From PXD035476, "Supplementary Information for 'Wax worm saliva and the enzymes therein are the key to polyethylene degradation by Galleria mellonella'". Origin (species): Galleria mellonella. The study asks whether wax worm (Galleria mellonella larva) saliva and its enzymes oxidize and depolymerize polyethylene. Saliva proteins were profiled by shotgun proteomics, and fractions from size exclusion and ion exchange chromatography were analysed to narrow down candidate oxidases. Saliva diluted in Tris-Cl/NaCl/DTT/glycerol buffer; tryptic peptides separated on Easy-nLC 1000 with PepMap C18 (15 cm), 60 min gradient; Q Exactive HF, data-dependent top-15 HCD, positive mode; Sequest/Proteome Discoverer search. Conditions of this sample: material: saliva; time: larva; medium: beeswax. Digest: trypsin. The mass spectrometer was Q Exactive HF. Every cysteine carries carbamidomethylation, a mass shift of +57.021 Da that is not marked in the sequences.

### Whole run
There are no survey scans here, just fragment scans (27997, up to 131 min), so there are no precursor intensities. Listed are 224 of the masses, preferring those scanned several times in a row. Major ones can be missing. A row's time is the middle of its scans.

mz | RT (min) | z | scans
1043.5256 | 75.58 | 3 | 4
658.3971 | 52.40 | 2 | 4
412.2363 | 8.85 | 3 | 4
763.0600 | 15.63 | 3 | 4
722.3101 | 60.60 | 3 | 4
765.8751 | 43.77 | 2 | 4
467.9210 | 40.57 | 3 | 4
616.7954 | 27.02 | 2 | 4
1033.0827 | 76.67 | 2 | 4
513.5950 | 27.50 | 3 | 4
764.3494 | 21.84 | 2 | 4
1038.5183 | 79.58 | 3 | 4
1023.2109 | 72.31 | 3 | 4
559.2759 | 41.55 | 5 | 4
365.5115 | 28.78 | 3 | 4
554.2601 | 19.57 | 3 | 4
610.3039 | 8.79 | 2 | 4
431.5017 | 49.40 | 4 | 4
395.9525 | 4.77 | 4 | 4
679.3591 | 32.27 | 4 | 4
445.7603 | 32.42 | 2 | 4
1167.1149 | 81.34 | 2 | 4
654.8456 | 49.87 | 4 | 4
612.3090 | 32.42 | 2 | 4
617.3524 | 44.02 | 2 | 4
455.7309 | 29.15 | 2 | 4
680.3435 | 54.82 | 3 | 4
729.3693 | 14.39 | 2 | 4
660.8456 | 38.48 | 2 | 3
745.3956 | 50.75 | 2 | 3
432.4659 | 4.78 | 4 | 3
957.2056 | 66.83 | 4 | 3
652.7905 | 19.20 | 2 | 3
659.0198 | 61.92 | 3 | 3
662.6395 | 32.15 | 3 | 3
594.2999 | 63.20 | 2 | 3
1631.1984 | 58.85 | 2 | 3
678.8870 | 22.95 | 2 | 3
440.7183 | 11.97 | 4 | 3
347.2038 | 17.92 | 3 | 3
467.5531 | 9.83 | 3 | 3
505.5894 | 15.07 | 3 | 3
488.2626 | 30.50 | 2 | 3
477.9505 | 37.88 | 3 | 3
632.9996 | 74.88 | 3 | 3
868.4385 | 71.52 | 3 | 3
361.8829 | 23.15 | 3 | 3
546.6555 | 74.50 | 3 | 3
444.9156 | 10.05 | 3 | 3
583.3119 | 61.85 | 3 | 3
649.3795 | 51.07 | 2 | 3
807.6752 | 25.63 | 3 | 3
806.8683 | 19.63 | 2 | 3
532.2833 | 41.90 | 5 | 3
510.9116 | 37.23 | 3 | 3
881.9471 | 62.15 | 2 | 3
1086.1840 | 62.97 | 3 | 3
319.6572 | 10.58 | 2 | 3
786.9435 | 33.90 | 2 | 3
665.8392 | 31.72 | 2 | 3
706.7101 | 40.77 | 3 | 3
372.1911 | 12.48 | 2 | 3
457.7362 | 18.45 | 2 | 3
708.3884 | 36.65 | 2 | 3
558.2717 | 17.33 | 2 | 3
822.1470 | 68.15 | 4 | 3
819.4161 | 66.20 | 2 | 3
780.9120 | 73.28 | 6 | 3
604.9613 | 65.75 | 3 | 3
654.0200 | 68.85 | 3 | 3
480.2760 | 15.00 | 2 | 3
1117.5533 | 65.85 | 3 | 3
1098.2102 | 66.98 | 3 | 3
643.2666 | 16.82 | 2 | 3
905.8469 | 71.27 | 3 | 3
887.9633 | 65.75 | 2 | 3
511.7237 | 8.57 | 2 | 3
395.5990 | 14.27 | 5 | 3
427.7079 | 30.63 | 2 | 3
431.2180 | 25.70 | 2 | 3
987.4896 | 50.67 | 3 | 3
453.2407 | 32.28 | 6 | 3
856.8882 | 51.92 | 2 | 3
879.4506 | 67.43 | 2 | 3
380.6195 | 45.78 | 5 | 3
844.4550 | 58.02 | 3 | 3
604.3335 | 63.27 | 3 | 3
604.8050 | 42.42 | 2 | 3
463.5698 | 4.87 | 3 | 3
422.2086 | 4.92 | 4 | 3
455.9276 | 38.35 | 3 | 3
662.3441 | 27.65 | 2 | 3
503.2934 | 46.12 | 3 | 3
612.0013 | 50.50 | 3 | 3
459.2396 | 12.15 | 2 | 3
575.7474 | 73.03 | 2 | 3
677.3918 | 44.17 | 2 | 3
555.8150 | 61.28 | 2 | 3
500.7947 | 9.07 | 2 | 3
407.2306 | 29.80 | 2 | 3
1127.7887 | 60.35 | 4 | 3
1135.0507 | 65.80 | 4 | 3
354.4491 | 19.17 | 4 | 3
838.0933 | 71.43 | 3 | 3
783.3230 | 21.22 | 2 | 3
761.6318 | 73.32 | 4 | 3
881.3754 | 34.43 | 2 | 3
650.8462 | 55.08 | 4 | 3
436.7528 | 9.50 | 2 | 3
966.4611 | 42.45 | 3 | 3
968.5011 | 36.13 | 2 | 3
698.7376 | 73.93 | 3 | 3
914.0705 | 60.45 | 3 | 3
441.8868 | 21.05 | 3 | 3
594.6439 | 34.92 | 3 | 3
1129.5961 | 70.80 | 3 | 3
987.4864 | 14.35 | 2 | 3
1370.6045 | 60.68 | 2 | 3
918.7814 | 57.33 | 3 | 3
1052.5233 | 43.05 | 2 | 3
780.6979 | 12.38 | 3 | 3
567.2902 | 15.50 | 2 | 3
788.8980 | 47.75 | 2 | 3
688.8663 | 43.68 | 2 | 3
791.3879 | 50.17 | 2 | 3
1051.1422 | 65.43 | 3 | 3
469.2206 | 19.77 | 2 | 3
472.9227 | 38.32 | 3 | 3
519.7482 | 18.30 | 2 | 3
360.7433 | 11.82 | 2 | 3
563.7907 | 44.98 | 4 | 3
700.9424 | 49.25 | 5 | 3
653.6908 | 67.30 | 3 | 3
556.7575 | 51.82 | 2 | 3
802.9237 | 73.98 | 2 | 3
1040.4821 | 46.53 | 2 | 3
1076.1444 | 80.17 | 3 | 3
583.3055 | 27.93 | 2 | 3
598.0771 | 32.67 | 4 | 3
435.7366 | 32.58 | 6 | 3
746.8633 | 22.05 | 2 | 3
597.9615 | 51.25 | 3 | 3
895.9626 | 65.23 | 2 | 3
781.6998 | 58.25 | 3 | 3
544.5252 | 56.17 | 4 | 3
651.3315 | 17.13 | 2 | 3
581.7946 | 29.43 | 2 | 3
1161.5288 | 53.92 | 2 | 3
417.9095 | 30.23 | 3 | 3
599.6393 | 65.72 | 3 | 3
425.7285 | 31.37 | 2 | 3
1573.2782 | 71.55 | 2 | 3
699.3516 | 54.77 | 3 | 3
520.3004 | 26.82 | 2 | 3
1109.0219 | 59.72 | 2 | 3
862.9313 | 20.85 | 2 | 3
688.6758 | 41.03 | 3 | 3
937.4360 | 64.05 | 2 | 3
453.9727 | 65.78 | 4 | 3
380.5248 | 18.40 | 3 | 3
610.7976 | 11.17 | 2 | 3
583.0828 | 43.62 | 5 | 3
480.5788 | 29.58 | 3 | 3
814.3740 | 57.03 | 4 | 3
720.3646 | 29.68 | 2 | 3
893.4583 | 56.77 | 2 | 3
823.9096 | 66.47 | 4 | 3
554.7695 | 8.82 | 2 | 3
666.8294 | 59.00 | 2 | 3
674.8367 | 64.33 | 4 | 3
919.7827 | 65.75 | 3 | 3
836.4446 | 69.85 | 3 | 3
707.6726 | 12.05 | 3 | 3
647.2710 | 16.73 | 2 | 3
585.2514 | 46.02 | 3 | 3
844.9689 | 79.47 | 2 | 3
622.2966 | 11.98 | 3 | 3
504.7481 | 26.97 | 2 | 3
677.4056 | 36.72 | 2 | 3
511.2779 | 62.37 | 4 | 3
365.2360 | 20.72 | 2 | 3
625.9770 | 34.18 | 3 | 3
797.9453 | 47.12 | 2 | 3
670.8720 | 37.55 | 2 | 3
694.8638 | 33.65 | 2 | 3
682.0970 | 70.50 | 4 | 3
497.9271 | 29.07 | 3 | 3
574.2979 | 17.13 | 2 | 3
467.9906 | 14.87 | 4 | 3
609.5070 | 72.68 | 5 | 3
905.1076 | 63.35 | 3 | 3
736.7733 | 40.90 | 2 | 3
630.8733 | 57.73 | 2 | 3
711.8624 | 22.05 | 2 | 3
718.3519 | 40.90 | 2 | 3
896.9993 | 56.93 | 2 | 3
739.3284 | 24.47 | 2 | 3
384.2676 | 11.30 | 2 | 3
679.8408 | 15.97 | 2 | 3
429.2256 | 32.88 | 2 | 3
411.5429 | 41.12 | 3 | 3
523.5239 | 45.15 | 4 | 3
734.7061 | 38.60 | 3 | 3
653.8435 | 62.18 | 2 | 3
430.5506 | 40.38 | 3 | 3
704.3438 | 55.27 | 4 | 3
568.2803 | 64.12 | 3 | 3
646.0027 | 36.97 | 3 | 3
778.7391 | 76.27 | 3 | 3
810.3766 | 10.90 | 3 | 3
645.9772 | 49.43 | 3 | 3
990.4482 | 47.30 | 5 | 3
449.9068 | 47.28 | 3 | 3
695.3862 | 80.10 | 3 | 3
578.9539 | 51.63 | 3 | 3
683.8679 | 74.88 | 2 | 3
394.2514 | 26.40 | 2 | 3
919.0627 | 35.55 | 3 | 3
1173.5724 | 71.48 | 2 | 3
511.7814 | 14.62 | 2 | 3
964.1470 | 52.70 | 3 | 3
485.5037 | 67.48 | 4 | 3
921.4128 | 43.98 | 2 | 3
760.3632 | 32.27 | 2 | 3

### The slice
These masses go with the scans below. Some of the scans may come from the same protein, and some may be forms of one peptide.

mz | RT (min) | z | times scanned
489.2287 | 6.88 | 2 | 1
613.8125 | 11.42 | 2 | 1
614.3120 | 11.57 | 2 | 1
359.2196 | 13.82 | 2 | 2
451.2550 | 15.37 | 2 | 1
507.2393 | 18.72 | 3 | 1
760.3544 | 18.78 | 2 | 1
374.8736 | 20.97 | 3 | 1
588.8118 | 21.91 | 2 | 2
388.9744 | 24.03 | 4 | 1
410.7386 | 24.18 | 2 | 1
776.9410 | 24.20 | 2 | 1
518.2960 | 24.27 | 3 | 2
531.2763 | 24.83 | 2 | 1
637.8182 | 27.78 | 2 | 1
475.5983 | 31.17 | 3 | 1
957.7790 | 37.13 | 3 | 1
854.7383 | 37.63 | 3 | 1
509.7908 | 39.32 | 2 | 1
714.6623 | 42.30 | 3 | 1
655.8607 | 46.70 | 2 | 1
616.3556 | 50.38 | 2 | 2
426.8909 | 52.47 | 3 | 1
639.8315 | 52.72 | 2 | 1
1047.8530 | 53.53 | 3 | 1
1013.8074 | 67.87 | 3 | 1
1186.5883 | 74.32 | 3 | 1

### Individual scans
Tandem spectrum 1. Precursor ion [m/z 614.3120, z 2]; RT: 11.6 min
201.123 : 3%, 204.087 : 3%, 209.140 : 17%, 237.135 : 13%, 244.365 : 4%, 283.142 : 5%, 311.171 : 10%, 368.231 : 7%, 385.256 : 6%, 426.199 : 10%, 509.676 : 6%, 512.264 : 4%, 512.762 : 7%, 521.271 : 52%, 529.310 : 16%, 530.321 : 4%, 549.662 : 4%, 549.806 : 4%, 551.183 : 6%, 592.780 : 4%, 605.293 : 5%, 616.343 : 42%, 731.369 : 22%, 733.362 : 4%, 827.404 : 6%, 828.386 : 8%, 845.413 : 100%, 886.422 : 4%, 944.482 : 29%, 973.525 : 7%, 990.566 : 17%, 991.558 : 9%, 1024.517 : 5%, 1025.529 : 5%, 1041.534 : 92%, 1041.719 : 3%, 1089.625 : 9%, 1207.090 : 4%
Interpretation: GQPVNDSGSPIR via the M+1 peak (prob. 0.99)
Ion assignments: y8 845.413, y10 1041.534, y10(2+) 521.271, y6 616.343, y9 944.482, y7 731.369, y5 529.310, int. PVN 311.171, int. PVND 426.199, y8-17 828.386, y10-17(2+) 512.762, y3-17 368.231, y3 385.256, y8-18 827.404, p-17(2+) 605.293, y10-17 M+1 1025.529, y10-17 1024.517, b3 283.142, y10-18(2+) 512.264

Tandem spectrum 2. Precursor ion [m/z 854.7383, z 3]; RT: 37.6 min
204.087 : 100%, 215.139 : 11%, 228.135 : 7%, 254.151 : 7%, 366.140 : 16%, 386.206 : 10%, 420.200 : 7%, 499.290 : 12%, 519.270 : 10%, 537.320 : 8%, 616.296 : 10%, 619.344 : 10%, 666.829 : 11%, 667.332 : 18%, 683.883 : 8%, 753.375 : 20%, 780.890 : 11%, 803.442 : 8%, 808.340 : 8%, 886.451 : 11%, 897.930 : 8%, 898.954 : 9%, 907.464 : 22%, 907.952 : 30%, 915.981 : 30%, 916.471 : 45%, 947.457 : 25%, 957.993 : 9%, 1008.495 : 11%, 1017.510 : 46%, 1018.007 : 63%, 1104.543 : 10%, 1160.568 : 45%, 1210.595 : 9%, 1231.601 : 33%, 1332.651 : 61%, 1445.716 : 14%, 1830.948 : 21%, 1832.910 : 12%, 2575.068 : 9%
Interpretation: ASIN[+730.2644]ITAGGVGHSFVNMR via the M+1 peak (prob. 0.90)
Ion assignments: ox HexNAc 204.087, Y1(2+) M+1 1018.007, y13 1332.651, Y1(2+) 1017.510, y11 1160.568, y12 1231.601, Y0(2+) 915.981, y8 947.457, Y0 1830.948, y6 753.375, y13(2+) M+1 667.332, ox HexHexNAc 366.140, y14 1445.716, b5 499.290, y13(2+) 666.829, int. IT 215.139, b4 386.206, y4 519.270, y12(2+) 616.296, y3 420.200, b3-18 254.151, int. IN 228.135

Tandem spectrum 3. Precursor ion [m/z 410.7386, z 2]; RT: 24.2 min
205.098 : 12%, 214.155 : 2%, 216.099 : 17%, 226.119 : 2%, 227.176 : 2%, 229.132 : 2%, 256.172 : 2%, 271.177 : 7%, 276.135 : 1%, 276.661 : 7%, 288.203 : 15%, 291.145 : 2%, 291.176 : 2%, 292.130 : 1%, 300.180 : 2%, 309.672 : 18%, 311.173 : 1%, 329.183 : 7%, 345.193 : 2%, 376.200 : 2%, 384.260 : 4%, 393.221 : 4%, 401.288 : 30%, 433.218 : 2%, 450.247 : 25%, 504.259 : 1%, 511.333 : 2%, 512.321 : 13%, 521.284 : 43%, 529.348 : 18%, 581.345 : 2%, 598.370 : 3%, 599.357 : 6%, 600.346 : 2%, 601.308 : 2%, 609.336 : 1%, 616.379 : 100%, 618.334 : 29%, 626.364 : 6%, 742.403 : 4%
Interpretation: GFSQILR (prob. 0.95)
Ion assignments: y5 616.379, y3 401.288, y4 529.348, int. SQ 216.099, y2 288.203, y4-17 512.321, b2 205.098, int. SQI 329.183, y2-17 271.177, y5-17 599.357, y3-17 384.260, y5-18 598.370, y4-18 511.333, y5-17(2+) 300.180, int. IL 227.176, b3 292.130, int. SQI-18 311.173

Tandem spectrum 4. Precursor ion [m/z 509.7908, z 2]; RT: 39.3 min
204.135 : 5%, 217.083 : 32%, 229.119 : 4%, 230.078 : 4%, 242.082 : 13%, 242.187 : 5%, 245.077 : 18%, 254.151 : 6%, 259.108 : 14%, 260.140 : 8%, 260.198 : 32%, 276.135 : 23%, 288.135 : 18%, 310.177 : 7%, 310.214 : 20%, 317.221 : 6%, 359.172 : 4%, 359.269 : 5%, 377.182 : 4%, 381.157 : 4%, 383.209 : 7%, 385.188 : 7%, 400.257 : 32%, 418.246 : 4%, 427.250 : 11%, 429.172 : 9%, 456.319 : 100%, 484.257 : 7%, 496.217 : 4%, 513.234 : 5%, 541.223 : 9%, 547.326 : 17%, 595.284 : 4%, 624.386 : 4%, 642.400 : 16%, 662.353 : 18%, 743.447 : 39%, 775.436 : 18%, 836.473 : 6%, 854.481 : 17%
Interpretation: FQTWPVLK (prob. 0.99)
Ion assignments: y4 456.319, y6 743.447, y2 260.198, b2 276.135, int. PVL 310.214, int. TW 288.135, y7-17 854.481, y5 642.400, b2-17 259.108, y7-18(2+) 427.250, int. TW-28 260.140, int. WPV 383.209, int. TWPV 484.257, int. TWP 385.188, y3 359.269, y2-18 242.187, b3-18 359.172, b3 377.182

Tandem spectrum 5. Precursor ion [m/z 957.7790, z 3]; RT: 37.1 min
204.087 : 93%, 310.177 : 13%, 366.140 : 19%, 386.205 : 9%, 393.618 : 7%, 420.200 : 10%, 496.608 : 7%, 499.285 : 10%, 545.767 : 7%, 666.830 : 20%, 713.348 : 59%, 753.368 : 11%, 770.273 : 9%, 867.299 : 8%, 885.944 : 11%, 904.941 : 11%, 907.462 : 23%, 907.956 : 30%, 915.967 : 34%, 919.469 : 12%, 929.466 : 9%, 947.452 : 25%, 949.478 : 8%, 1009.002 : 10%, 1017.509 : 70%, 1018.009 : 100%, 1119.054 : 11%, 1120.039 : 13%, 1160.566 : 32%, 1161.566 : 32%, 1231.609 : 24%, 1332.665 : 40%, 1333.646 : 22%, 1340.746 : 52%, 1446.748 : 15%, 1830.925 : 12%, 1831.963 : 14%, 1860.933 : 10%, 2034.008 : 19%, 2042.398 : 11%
Interpretation: ASINITAGGVGHSFVNMR plus an N-glycan near 1038 Da; its composition is open, taking the precursor as the M+2 isotope peak (prob. 0.90)
Ion assignments: Y1(2+) M+1 1018.009, ox HexNAc 204.087, Y1(2+) 1017.509, y13 1332.665, Y0(2+) 915.967, y11 M+1 1161.566, y11 1160.566, y8 947.452, y12 1231.609, y13(2+) 666.830, ox HexHexNAc 366.140, Y1 2034.008, Y0 1830.925, Y2(2+) 1119.054, y6 753.368, y3 420.200, b5 499.285, b4 386.205

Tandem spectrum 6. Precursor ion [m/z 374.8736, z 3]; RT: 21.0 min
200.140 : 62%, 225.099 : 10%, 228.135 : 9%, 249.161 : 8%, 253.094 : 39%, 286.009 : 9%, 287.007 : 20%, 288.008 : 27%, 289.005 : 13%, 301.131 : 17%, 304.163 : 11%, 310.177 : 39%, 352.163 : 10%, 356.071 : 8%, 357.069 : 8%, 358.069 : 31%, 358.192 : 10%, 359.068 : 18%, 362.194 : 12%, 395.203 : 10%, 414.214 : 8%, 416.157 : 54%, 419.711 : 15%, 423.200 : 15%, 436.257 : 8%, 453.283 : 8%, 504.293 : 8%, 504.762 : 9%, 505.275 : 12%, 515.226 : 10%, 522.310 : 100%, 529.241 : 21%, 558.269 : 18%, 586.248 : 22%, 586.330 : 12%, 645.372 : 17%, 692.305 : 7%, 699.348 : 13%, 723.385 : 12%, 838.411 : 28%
Interpretation: IAVDHYIYK via the M+1 peak (prob. 0.99)
Ion assignments: y2 310.177, y6 838.411, y6(2+) 419.711, b6 699.348, y5(2+) 362.194, y5 723.385, y4 586.330, y8(2+) 504.762

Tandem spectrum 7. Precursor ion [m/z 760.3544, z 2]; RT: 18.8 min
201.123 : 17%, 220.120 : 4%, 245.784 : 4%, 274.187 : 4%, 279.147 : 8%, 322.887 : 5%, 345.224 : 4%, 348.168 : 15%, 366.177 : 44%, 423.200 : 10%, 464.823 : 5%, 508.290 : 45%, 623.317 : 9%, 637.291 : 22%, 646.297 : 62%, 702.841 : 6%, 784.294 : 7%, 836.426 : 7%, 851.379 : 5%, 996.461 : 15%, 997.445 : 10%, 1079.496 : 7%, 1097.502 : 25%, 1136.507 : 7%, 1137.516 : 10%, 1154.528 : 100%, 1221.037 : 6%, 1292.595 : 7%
Interpretation: DIHGTCNVDYAVR (prob. 0.99)
Ion assignments: y10 1154.528, y11(2+) 646.297, y4 508.290, b3 366.177, y9 1097.502, y11-18(2+) 637.291, a2 201.123, y8 996.461, b3-18 348.168, b4 423.200, y10-18 M+1 1137.516, y5 623.317, y10-18 1136.507, y9-18 1079.496, y7 836.426, y12(2+) 702.841, y2 274.187, y3 345.224

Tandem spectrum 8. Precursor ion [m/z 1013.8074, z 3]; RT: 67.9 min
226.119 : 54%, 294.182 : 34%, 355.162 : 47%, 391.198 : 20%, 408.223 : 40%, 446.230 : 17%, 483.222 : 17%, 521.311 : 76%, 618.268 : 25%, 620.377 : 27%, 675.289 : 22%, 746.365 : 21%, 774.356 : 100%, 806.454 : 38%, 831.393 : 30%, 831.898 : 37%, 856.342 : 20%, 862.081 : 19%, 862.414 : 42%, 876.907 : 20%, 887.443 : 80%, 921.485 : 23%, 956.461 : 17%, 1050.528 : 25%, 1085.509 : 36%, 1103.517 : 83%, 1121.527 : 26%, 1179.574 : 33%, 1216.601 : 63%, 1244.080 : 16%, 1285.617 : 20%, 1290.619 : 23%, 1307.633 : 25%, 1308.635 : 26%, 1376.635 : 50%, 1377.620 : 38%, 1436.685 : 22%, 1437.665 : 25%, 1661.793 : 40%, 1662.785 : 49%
Interpretation: FAFHDGVISEICPQEQEEDWVLNFK via the M+2 peak (prob. 0.90); else FAFHDGVISEICPQ[+0.9840]EQEEDWVLNFK via the M+1 peak (prob. 0.05)
Ion assignments (top candidate): b7 774.356, b10 1103.517, b8 887.443, y4 521.311, b11 1216.601, int. PQ 226.119, b12 1376.635, y13 M+1 1662.785, int. PQE 355.162, y13 1661.793, y3 408.223, y6 806.454, y13(2+) M+1 831.898, b10-18 1085.509, y2 294.182, y9 1179.574, y13(2+) 831.393, y5 620.377, y10 M+1 1308.635, y8 1050.528, y10 1307.633, b5 618.268, y10-17 1290.619, y7 921.485, b6 675.289, y11 1436.685, a7 746.365, y3-17 391.198, b9-18 956.461, int. PQEQ 483.222

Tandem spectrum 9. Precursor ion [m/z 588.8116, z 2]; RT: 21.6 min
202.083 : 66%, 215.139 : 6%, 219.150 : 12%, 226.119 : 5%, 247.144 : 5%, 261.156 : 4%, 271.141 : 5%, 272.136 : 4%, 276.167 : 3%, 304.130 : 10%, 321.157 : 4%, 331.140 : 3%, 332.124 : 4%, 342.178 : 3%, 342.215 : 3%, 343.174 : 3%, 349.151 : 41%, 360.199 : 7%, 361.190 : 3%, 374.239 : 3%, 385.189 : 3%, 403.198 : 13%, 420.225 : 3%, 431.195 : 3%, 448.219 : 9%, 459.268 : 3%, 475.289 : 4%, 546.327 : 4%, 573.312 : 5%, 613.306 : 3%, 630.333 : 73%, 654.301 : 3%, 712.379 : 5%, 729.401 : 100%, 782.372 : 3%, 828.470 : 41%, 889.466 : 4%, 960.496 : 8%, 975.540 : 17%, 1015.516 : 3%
Interpretation: SNFVVGNVANR (prob. 0.99)
Ion assignments: y7 729.401, y6 630.333, b2 202.083, y8 828.470, b3 349.151, y9 975.540, int. FV-28 219.150, b4 448.219, y3 360.199, y7-17 712.379, y5 573.312, int. FV 247.144, int. VGN 271.141, a3 321.157, b3-17 332.124, y2-17 272.136, y6-17 613.306, a4 420.225, y4 459.268, b4-17 431.195, y3-17 343.174, b3-18 331.140, int. GNVA 342.178, int. NFV 361.190

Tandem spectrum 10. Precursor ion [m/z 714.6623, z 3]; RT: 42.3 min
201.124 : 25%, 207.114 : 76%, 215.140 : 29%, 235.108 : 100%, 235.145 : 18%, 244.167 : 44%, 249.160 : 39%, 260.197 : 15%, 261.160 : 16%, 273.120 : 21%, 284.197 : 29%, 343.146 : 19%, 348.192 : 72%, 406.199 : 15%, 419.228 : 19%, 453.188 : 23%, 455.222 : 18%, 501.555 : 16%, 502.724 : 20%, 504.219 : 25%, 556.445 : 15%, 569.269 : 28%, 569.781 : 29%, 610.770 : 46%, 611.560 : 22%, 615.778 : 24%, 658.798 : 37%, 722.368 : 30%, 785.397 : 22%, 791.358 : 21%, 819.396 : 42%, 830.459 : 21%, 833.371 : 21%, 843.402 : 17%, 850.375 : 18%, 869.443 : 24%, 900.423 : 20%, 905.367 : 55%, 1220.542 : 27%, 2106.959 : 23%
Interpretation: no confident match

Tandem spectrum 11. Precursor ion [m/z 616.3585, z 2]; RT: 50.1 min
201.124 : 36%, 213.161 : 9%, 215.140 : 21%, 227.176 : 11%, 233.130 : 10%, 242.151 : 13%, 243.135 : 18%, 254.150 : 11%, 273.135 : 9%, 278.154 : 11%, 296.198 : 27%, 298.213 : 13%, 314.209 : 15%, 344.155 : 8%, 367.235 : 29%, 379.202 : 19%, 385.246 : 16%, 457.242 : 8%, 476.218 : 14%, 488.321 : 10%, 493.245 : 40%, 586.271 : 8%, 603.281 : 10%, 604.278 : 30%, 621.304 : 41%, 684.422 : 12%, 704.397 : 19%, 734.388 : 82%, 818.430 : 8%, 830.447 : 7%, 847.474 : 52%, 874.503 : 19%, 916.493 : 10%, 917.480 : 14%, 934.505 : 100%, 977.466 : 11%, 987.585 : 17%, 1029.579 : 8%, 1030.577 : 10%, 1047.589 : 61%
Interpretation: AILSLLQNTMK (prob. 0.99)
Ion assignments: y8 934.505, y6 734.388, y9 1047.589, y7 847.474, y5 621.304, y4 493.245, int. LS 201.124, y5-17 604.278, b4-18 367.235, int. ILS-18 296.198, y3 379.202, b4 385.246, int. ILS 314.209, y8-17 917.480, y4-17 476.218, b3 298.213, int. LQ 242.151, int. IL 227.176, y2 278.154, y9-18 M+1 1030.577, y8-18 916.493, y9-18 1029.579, int. QNT 344.155, int. LQNT 457.242, y7-17 830.447

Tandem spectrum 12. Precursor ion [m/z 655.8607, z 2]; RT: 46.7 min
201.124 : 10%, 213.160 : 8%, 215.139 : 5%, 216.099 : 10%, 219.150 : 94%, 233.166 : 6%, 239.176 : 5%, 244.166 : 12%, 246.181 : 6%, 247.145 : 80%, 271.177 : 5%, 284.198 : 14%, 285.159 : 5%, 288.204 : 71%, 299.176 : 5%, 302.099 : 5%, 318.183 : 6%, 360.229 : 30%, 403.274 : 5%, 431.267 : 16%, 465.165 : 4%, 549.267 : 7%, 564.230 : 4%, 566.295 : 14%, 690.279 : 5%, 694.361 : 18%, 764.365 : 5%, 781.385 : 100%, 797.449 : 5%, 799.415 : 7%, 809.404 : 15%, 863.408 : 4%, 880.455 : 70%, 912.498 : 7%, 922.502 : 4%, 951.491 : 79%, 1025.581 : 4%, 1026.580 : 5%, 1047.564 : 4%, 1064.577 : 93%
Interpretation: FVLAVSQYDLR (prob. 0.99)
Ion assignments: y6 781.385, a2 219.150, y9 1064.577, b2 247.145, y8 951.491, y2 288.204, y7 880.455, b3 360.229, b4 431.267, int. VLA 284.198, y4 566.295, int. SQ 216.099, int. VL 213.160, y4-17 549.267, y2-17 271.177, y6-17 764.365, a4 403.274

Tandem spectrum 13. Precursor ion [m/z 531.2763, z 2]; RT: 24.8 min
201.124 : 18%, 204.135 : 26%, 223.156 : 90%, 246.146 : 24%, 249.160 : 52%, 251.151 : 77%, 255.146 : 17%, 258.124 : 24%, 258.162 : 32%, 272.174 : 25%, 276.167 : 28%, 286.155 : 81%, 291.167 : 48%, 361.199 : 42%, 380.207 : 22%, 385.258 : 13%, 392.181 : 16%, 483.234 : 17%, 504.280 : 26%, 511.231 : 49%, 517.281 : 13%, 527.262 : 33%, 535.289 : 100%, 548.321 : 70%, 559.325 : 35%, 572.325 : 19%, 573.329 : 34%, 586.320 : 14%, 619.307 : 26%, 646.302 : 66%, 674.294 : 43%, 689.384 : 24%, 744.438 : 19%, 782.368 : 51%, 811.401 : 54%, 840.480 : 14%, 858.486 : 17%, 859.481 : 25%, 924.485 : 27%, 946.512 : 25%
Interpretation: HLFEPFSGK (prob. 0.99)
Ion assignments: y5 535.289, a2 223.156, b2 251.151, y7 811.401, y3 291.167, b4 527.262, y8 924.485, y2 204.135, b3-18 380.207, y5-18 517.281

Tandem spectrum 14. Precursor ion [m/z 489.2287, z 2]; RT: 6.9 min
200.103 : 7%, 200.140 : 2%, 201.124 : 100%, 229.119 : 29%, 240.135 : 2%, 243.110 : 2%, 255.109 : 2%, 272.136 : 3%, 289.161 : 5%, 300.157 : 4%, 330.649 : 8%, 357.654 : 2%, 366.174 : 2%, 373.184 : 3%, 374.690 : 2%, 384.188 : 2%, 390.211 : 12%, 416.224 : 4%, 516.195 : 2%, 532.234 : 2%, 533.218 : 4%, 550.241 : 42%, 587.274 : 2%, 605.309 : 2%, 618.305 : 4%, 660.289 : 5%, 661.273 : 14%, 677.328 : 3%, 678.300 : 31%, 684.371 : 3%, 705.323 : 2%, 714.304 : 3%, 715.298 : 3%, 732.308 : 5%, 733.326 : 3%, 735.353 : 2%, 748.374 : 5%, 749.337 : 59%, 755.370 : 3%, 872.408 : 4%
Interpretation: DLAQCTNR (prob. 0.99)
Ion assignments: a2 201.124, y6 749.337, y4 550.241, y5 678.300, b2 229.119, y5-17 661.273, y3 390.211, y5-18(2+) 330.649, int. AQ 200.103, y6-17 732.308, y2 289.161, y5-18 660.289, b3 300.157, y4-17 533.218, y2-17 272.136, y3-17 373.184, y4-18 532.234

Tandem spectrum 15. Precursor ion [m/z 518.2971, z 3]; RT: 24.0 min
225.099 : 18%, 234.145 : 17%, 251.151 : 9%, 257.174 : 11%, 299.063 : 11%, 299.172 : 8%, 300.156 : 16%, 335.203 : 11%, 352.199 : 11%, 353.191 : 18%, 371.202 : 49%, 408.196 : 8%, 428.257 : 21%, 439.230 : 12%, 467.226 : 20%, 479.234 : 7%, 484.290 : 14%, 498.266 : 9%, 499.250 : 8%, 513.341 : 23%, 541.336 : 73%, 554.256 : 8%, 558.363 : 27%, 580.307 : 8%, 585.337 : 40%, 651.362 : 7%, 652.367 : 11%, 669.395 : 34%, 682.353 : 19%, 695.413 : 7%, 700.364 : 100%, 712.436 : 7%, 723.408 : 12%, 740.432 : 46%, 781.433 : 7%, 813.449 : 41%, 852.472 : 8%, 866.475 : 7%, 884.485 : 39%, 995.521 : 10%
Interpretation: KIEGIQALDTLHSK (prob. 0.99)
Ion assignments: y6 700.364, b5 541.336, y3 371.202, b7 740.432, y7 813.449, y5 585.337, y8 884.485, b6 669.395, a5 513.341, int. DTLH 467.226, y6-18 682.353, int. HS 225.099, y3-18 353.191, y2 234.145, int. IEG 300.156, y4 484.290, b7-17 723.408, int. TLHS 439.230, int. TLH 352.199, b6-17 652.367, b6(2+) 335.203, y9-17 995.521, y9-17(2+) 498.266, int. LH 251.151, int. GIQ 299.172, y8-18 866.475, a7 712.436, b12-18(2+) 651.362

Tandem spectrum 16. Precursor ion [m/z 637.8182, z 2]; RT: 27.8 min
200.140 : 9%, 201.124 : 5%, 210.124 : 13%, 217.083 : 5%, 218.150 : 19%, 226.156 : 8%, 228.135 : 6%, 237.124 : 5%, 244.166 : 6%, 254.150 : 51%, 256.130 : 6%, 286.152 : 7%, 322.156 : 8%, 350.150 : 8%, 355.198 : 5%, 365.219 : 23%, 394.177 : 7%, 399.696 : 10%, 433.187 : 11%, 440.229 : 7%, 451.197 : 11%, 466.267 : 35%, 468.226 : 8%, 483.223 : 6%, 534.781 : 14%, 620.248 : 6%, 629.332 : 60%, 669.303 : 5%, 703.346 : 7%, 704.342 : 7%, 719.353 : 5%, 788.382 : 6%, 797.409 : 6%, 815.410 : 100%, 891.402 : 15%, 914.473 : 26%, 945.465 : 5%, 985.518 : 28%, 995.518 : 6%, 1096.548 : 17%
Interpretation: TDIEIMEAQPK (prob. 0.90)
Ion assignments: y2-18 226.156, b6 703.346, y2 244.166, y8 945.465, b2 217.083, y3-17 355.198

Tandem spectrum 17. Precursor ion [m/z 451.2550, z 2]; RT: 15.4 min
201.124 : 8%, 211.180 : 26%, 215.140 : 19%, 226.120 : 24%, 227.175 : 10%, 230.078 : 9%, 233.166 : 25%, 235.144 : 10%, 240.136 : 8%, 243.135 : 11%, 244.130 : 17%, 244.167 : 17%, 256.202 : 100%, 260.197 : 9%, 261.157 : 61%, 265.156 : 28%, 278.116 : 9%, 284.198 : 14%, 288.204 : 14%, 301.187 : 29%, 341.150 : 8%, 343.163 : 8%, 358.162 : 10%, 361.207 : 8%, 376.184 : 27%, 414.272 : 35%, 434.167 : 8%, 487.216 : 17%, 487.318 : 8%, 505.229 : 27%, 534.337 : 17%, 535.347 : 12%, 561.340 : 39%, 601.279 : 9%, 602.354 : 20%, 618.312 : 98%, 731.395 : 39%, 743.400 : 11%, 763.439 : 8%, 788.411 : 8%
Interpretation: LLGNEDLK (prob. 0.20); else IDNVVVDK (prob. 0.15)
Ion assignments (top candidate): a3 256.202, y5 618.312, b3 284.198, int. EDL 358.162, b2 227.175, y5-17 601.279, y2 260.197, y7 788.411

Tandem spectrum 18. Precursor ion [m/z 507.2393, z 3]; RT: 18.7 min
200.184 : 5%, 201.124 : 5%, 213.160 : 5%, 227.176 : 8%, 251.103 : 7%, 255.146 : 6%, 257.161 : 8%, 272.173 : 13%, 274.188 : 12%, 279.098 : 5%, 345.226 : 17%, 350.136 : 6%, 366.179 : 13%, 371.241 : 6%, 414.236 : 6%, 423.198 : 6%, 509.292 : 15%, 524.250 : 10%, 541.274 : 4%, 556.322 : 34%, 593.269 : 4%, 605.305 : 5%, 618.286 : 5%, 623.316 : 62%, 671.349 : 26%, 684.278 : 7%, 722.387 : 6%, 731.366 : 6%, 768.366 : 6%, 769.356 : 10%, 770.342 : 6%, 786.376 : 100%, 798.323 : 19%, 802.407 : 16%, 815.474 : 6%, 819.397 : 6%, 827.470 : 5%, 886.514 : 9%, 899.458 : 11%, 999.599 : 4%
Same neutral mass as scan 7, at another charge and at about the same time. The peaks in common include scan 7's b3, b4, y2, y3 and y5.
Interpretation: DIHGTCNVDYAVR (prob. 0.99)
Ion assignments: y5 623.316, b7 798.323, y3 345.226, b3 366.179, y2 274.188, b5 524.250, y2-17 257.161, b6 684.278, y7-17 819.397, y6 722.387, int. DYA 350.136, b4 423.198, a2 201.124, y5-18 605.305

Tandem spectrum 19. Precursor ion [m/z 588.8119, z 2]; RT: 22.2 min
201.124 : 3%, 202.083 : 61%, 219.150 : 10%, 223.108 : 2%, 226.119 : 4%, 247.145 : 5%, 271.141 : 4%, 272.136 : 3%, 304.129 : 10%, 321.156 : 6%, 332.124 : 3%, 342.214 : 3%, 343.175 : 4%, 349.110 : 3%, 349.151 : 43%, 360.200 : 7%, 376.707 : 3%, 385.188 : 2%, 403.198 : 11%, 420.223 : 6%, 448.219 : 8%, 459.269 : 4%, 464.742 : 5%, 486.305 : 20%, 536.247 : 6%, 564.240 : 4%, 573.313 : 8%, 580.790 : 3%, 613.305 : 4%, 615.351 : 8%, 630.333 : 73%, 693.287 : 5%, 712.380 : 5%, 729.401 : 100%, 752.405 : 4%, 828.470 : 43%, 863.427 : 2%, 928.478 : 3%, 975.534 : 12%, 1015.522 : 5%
The same precursor as scan 9. The peaks in common include that scan's b4, y3, y4, y5, y6, y7, y8 and y9.
Interpretation: SNFVVGNVANR (prob. 0.99)
Ion assignments: y7 729.401, y6 630.333, b2 202.083, b3 349.151, y8 828.470, y9 975.534, int. FV-28 219.150, b4 448.219, y5 573.313, y3 360.200, a4 420.223, a3 321.156, int. FV 247.145, y7-17 712.380, int. VGN 271.141, y4 459.269, y6-17 613.305, y3-17 343.175, y2-17 272.136, b3-17 332.124

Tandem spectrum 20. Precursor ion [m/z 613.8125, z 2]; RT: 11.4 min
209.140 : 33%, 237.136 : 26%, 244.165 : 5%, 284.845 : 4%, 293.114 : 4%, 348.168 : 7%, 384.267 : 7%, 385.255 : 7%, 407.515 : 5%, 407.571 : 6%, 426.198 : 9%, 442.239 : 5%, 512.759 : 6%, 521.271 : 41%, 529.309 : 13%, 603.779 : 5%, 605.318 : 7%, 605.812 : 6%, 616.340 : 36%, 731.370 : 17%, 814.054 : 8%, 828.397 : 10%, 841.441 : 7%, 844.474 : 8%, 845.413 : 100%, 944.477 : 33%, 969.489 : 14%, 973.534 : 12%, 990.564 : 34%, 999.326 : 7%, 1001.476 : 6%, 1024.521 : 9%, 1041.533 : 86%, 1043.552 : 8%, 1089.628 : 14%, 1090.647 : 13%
Interpretation: GQPVNDSGSPIR (prob. 0.99)
Ion assignments: y8 845.413, y10 1041.533, y10(2+) 521.271, y6 616.340, y9 944.477, y7 731.370, y5 529.309, int. PVND 426.198, y3 385.255, y10-17(2+) 512.759

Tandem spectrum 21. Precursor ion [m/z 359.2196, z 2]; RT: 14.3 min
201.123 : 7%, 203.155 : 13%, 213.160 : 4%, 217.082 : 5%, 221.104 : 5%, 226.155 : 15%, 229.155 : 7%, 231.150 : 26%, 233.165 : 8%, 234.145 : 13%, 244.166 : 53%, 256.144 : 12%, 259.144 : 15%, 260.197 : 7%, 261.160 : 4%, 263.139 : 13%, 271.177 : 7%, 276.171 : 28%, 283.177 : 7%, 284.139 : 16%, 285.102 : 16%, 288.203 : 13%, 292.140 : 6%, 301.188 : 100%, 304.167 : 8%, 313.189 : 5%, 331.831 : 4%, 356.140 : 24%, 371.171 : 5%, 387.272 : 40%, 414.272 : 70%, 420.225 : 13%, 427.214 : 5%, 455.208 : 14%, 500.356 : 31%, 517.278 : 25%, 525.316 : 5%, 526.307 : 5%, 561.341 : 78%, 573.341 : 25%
Interpretation: VGFLGPK (prob. 0.90)
Ion assignments: y3 301.188, y5 561.341, y4 414.272, y2 244.166, a3 276.171, y2-18 226.155, int. FL-28 233.165, b3 304.167, y3-18 283.177, int. FL 261.160

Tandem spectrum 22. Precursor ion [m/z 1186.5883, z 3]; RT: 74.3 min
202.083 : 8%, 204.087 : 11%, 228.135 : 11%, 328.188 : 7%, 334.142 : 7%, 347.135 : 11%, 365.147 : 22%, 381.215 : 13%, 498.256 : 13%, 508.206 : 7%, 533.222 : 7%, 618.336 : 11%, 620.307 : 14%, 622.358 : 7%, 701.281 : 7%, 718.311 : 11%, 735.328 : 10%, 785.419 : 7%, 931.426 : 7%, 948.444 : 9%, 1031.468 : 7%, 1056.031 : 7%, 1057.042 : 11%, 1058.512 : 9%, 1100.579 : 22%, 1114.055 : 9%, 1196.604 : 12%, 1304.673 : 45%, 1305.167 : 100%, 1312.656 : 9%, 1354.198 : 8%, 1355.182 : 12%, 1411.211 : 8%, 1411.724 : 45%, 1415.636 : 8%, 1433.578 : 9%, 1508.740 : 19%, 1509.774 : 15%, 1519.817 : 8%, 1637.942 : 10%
Interpretation: unassigned

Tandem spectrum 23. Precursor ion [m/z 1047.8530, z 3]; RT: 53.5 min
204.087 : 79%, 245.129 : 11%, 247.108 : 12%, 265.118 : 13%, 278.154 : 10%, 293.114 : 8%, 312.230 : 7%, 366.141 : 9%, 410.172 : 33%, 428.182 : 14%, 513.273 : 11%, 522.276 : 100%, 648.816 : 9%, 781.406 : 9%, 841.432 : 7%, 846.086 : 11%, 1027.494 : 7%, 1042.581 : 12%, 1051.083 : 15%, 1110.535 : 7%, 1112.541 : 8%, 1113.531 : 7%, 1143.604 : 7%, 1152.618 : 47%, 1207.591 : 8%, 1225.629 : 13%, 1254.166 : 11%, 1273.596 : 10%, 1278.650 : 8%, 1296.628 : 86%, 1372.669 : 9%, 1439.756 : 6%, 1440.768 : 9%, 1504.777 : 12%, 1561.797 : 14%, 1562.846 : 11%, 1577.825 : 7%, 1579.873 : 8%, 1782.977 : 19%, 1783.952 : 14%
Interpretation: VVLVNHTLIEYNAIPFMK plus an N-glycan near 1038 Da; its composition is open, taking the precursor as the M+2 isotope peak (prob. 0.90)
Ion assignments: y4 522.276, ox HexNAc 204.087, Y1(2+) 1152.618, Y0(2+) 1051.083, y10 1225.629, int. EY-28 265.118, b14-17 1562.846, int. PF 245.129, Y2(2+) 1254.166, y2 278.154, y12 M+1 1440.768, ox HexHexNAc 366.141, b14 1579.873, int. EY 293.114, y9 1112.541, b3 312.230, y12 1439.756

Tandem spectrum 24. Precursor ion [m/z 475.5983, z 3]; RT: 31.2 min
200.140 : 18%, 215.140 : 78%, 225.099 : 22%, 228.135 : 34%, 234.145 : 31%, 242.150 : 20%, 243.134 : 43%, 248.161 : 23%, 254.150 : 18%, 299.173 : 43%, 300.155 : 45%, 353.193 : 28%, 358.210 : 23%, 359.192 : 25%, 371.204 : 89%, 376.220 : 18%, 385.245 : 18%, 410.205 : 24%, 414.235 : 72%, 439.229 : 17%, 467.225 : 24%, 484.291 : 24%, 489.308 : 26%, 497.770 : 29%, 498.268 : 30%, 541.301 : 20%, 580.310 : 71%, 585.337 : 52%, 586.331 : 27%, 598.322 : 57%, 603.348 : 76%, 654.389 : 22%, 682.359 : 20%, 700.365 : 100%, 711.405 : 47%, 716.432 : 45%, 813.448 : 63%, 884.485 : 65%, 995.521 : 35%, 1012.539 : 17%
Relative to scan 15, the neutral mass is about 128.10 Da lighter. The peaks in common include that scan's y2, y3, y4, y5, y6, y7 and y8. Shifted by that mass: scan 15's b6 to 541.301 (b5 here).
Interpretation: IEGIQALDTLHSK (prob. 0.99)
Ion assignments: y6 700.365, y3 371.204, a2 215.140, y8 884.485, y7 813.448, y5 585.337, b3 300.155, int. GIQ 299.173, b2 243.134, y9-17 995.521, y2 234.145, y9-17(2+) 498.268, y9-18(2+) 497.770, y3-18 353.193, y4 484.291, int. DTLH 467.225, int. HS 225.099, y6-18 682.359, int. IQ 242.150, b5 541.301, y9 1012.539, int. TLHS 439.229

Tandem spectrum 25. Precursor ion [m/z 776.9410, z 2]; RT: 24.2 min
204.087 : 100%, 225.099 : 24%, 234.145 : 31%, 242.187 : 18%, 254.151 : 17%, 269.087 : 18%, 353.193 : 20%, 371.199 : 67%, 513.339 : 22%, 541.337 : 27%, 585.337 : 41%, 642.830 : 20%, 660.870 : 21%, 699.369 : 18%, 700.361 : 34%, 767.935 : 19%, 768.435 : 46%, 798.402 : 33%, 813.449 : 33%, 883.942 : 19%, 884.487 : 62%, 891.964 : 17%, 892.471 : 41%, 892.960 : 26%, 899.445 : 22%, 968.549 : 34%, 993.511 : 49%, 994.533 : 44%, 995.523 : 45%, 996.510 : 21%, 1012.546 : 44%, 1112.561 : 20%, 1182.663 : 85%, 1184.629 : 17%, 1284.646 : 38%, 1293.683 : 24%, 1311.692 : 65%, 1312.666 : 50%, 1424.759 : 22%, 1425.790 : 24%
Same neutral mass as scan 15, in a different charge state and at about the same time. The peaks in common include scan 15's b5, y2, y3, y5, y6, y7 and y8.
Interpretation: KIEGIQALDTLHSK (prob. 0.99)
Ion assignments: b11 1182.663, y3 371.199, y12 1311.692, y8 884.487, p-17(2+) 768.435, y9-17 995.523, y9-18 994.533, y9 1012.546, y5 585.337, y6 700.361, b9 968.549, y7 813.449, y2 234.145, b5 541.337, y12-18 1293.683, int. HS 225.099, y13 1424.759, a5 513.339, y3-18 353.193, p-18(2+) 767.935, b2 242.187

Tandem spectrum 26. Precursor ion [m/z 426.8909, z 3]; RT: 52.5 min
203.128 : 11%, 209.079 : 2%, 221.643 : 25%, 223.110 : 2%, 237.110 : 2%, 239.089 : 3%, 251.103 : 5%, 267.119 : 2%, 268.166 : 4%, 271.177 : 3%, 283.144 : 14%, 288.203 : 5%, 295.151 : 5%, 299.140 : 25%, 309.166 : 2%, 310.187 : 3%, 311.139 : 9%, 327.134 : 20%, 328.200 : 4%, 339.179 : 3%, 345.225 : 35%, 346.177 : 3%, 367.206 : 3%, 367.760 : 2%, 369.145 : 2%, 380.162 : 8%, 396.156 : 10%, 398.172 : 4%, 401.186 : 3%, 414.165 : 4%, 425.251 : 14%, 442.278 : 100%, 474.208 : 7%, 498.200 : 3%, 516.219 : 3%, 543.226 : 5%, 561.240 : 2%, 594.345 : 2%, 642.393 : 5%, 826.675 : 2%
Interpretation: YYFYSLPGIR (prob. 0.99)
Ion assignments: y4 442.278, y3 345.225, y4(2+) 221.643, a2 299.140, b2 327.134, int. YF-28 283.144, y4-17 425.251, int. YF 311.139, int. FYS-18 380.162, b3 474.208, int. YS 251.103, y6 642.393, y2 288.203, int. LPG 268.166, y3-17 328.200, int. FYS 398.172, y2-17 271.177, int. YS-28 223.110

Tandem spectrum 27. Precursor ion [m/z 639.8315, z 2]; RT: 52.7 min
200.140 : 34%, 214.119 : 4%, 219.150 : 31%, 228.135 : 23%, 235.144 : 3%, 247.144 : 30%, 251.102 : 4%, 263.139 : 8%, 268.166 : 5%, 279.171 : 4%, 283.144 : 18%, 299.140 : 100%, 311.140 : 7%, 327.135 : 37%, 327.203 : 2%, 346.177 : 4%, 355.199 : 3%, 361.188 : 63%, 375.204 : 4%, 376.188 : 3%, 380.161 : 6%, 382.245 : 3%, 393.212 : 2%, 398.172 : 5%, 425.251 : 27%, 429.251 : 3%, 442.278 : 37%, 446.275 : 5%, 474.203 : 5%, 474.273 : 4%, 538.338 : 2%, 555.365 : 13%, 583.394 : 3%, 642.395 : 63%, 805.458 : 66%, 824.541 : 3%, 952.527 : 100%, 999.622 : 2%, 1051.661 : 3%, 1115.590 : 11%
Same neutral mass as scan 26, in a different charge state and at about the same time. The peaks in common include scan 26's b2, b3, y4 and y6.
Interpretation: YYFYSLPGIR (prob. 0.99)
Ion assignments: a2 299.140, y8 952.527, y7 805.458, y6 642.395, y4 442.278, b2 327.135, y4-17 425.251, int. YF-28 283.144, y5 555.365, y9 1115.590, int. YF 311.140, int. FYS-18 380.161, b3 474.203, int. FYS 398.172, int. LPG 268.166, int. YS 251.102, int. SLPG 355.199, y5-17 538.338

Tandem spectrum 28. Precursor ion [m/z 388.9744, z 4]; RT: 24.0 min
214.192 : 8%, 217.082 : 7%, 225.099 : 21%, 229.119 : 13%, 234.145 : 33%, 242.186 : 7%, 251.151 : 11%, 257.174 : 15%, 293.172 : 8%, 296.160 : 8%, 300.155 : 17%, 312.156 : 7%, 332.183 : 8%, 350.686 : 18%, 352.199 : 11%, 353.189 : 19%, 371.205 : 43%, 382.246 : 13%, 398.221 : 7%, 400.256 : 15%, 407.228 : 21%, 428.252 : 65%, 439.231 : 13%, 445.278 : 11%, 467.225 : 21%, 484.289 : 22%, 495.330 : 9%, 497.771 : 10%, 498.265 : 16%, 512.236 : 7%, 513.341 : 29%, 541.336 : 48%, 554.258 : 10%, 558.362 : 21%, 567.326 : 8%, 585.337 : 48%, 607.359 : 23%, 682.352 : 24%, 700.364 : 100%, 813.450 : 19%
Same neutral mass as scan 15, at another charge and at about the same time. The peaks in common include scan 15's b5, y2, y3, y4, y5, y6 and y7.
Interpretation: KIEGIQALDTLHSK (prob. 0.99)
Ion assignments: y6 700.364, b4 428.252, b5 541.336, y5 585.337, y3 371.205, y2 234.145, a5 513.341, y6-18 682.352, y4 484.289, int. DTLH 467.225, int. HS 225.099, y7(2+) 407.228, y7 813.450, y6(2+) 350.686, int. IEG 300.155, y9-17(2+) 498.265, a4 400.256, int. LD 229.119, int. TLHS 439.231, int. LH 251.151, int. TLH 352.199, y9-18(2+) 497.771, a2 214.192, y5(2+) 293.172, y5-18 567.326, b2 242.186, y7-18(2+) 398.221, int. DT 217.082

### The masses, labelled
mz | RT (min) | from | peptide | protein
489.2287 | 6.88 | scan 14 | DLAQCTNR | Apolipoprotein B-100-like (A0ABM3MIR2)
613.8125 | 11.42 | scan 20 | GQPVNDSGSPIR | ATP synthase subunit beta (A0A6J1WTH0)
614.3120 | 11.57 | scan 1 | GQPVNDSGSPIR via the M+1 peak | ATP synthase subunit beta (A0A6J1WTH0)
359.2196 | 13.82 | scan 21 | VGFLGPK | Uncharacterized protein LOC113513870 (A0ABM3N2S4)
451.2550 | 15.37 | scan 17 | LLGNEDLK (only a guess) | Uncharacterized protein LOC113513870 (A0ABM3N2S4), if the peptide is right
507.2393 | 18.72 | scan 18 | DIHGTCNVDYAVR | Apolipoprotein B-100-like (A0ABM3MIR2)
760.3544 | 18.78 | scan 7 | DIHGTCNVDYAVR | Apolipoprotein B-100-like (A0ABM3MIR2)
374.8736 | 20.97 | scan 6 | IAVDHYIYK via the M+1 peak | Apolipoprotein B-100-like (A0ABM3MIR2)
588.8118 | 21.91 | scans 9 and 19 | SNFVVGNVANR | Uncharacterized protein LOC113515954 (A0A6J1WUI1)
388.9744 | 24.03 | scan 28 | KIEGIQALDTLHSK | Uncharacterized protein LOC113515954 (A0A6J1WUI1)
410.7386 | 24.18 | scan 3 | GFSQILR | ATP synthase subunit beta (A0A6J1WTH0)
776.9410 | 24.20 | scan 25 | KIEGIQALDTLHSK | Uncharacterized protein LOC113515954 (A0A6J1WUI1)
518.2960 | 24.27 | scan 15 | KIEGIQALDTLHSK | Uncharacterized protein LOC113515954 (A0A6J1WUI1)
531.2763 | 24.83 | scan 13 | HLFEPFSGK | Apolipoprotein B-100-like (A0ABM3MIR2)
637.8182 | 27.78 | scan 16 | TDIEIMEAQPK | Apolipoprotein B-100-like (A0ABM3MIR2)
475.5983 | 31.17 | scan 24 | IEGIQALDTLHSK | Uncharacterized protein LOC113515954 (A0A6J1WUI1)
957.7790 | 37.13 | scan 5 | ASINITAGGVGHSFVNMR, glycosylated (about 1038 Da of glycan, composition uncertain), taking the precursor as the M+2 isotope peak | Uncharacterized protein LOC113515954 (A0A6J1WUI1)
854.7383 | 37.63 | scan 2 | ASIN[+730.2644]ITAGGVGHSFVNMR via the M+1 peak | Uncharacterized protein LOC113515954 (A0A6J1WUI1)
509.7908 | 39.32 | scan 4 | FQTWPVLK | Apolipoprotein B-100-like (A0ABM3MIR2)
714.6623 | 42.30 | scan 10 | no label | -
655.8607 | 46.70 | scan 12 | FVLAVSQYDLR | Apolipoprotein B-100-like (A0ABM3MIR2)
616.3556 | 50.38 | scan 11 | AILSLLQNTMK | Apolipoprotein B-100-like (A0ABM3MIR2)
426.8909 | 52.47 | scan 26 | YYFYSLPGIR | Uncharacterized protein LOC113515954 (A0A6J1WUI1)
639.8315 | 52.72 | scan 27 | YYFYSLPGIR | Uncharacterized protein LOC113515954 (A0A6J1WUI1)
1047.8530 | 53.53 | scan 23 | VVLVNHTLIEYNAIPFMK carrying about 1038 Da of N-glycan of unsettled composition, taking the precursor as the M+2 isotope peak | Uncharacterized protein LOC113515954 (A0A6J1WUI1)
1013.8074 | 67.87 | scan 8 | FAFHDGVISEICPQEQEEDWVLNFK via the M+2 peak | Apolipoprotein B-100-like (A0ABM3MIR2)
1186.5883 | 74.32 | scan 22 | no label | -

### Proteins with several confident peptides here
- Scans 1, 3 and 20: 2 peptides of ATP synthase subunit beta (LOC113515701, A0A6J1WTH0). These scans cover residues 108-119 and 476-482 of its 513 residues.
- Scans 2, 5, 9, 15, 19, 23, 24, 25, 26, 27 and 28: 6 peptides of Uncharacterized protein LOC113515954 (LOC113515954, A0A6J1WUI1). These scans cover residues 20-48 and 52-93 of its 118 residues.
- Scans 4, 6, 7, 8, 11, 12, 13, 14, 16 and 18: 9 peptides of Apolipoprotein B-100-like (LOC128200724, A0ABM3MIR2). These scans cover residues 110-145, 147-157, 169-181, 195-202, 220-227, 234-242, 250-258 and 279-289 of its 327 residues.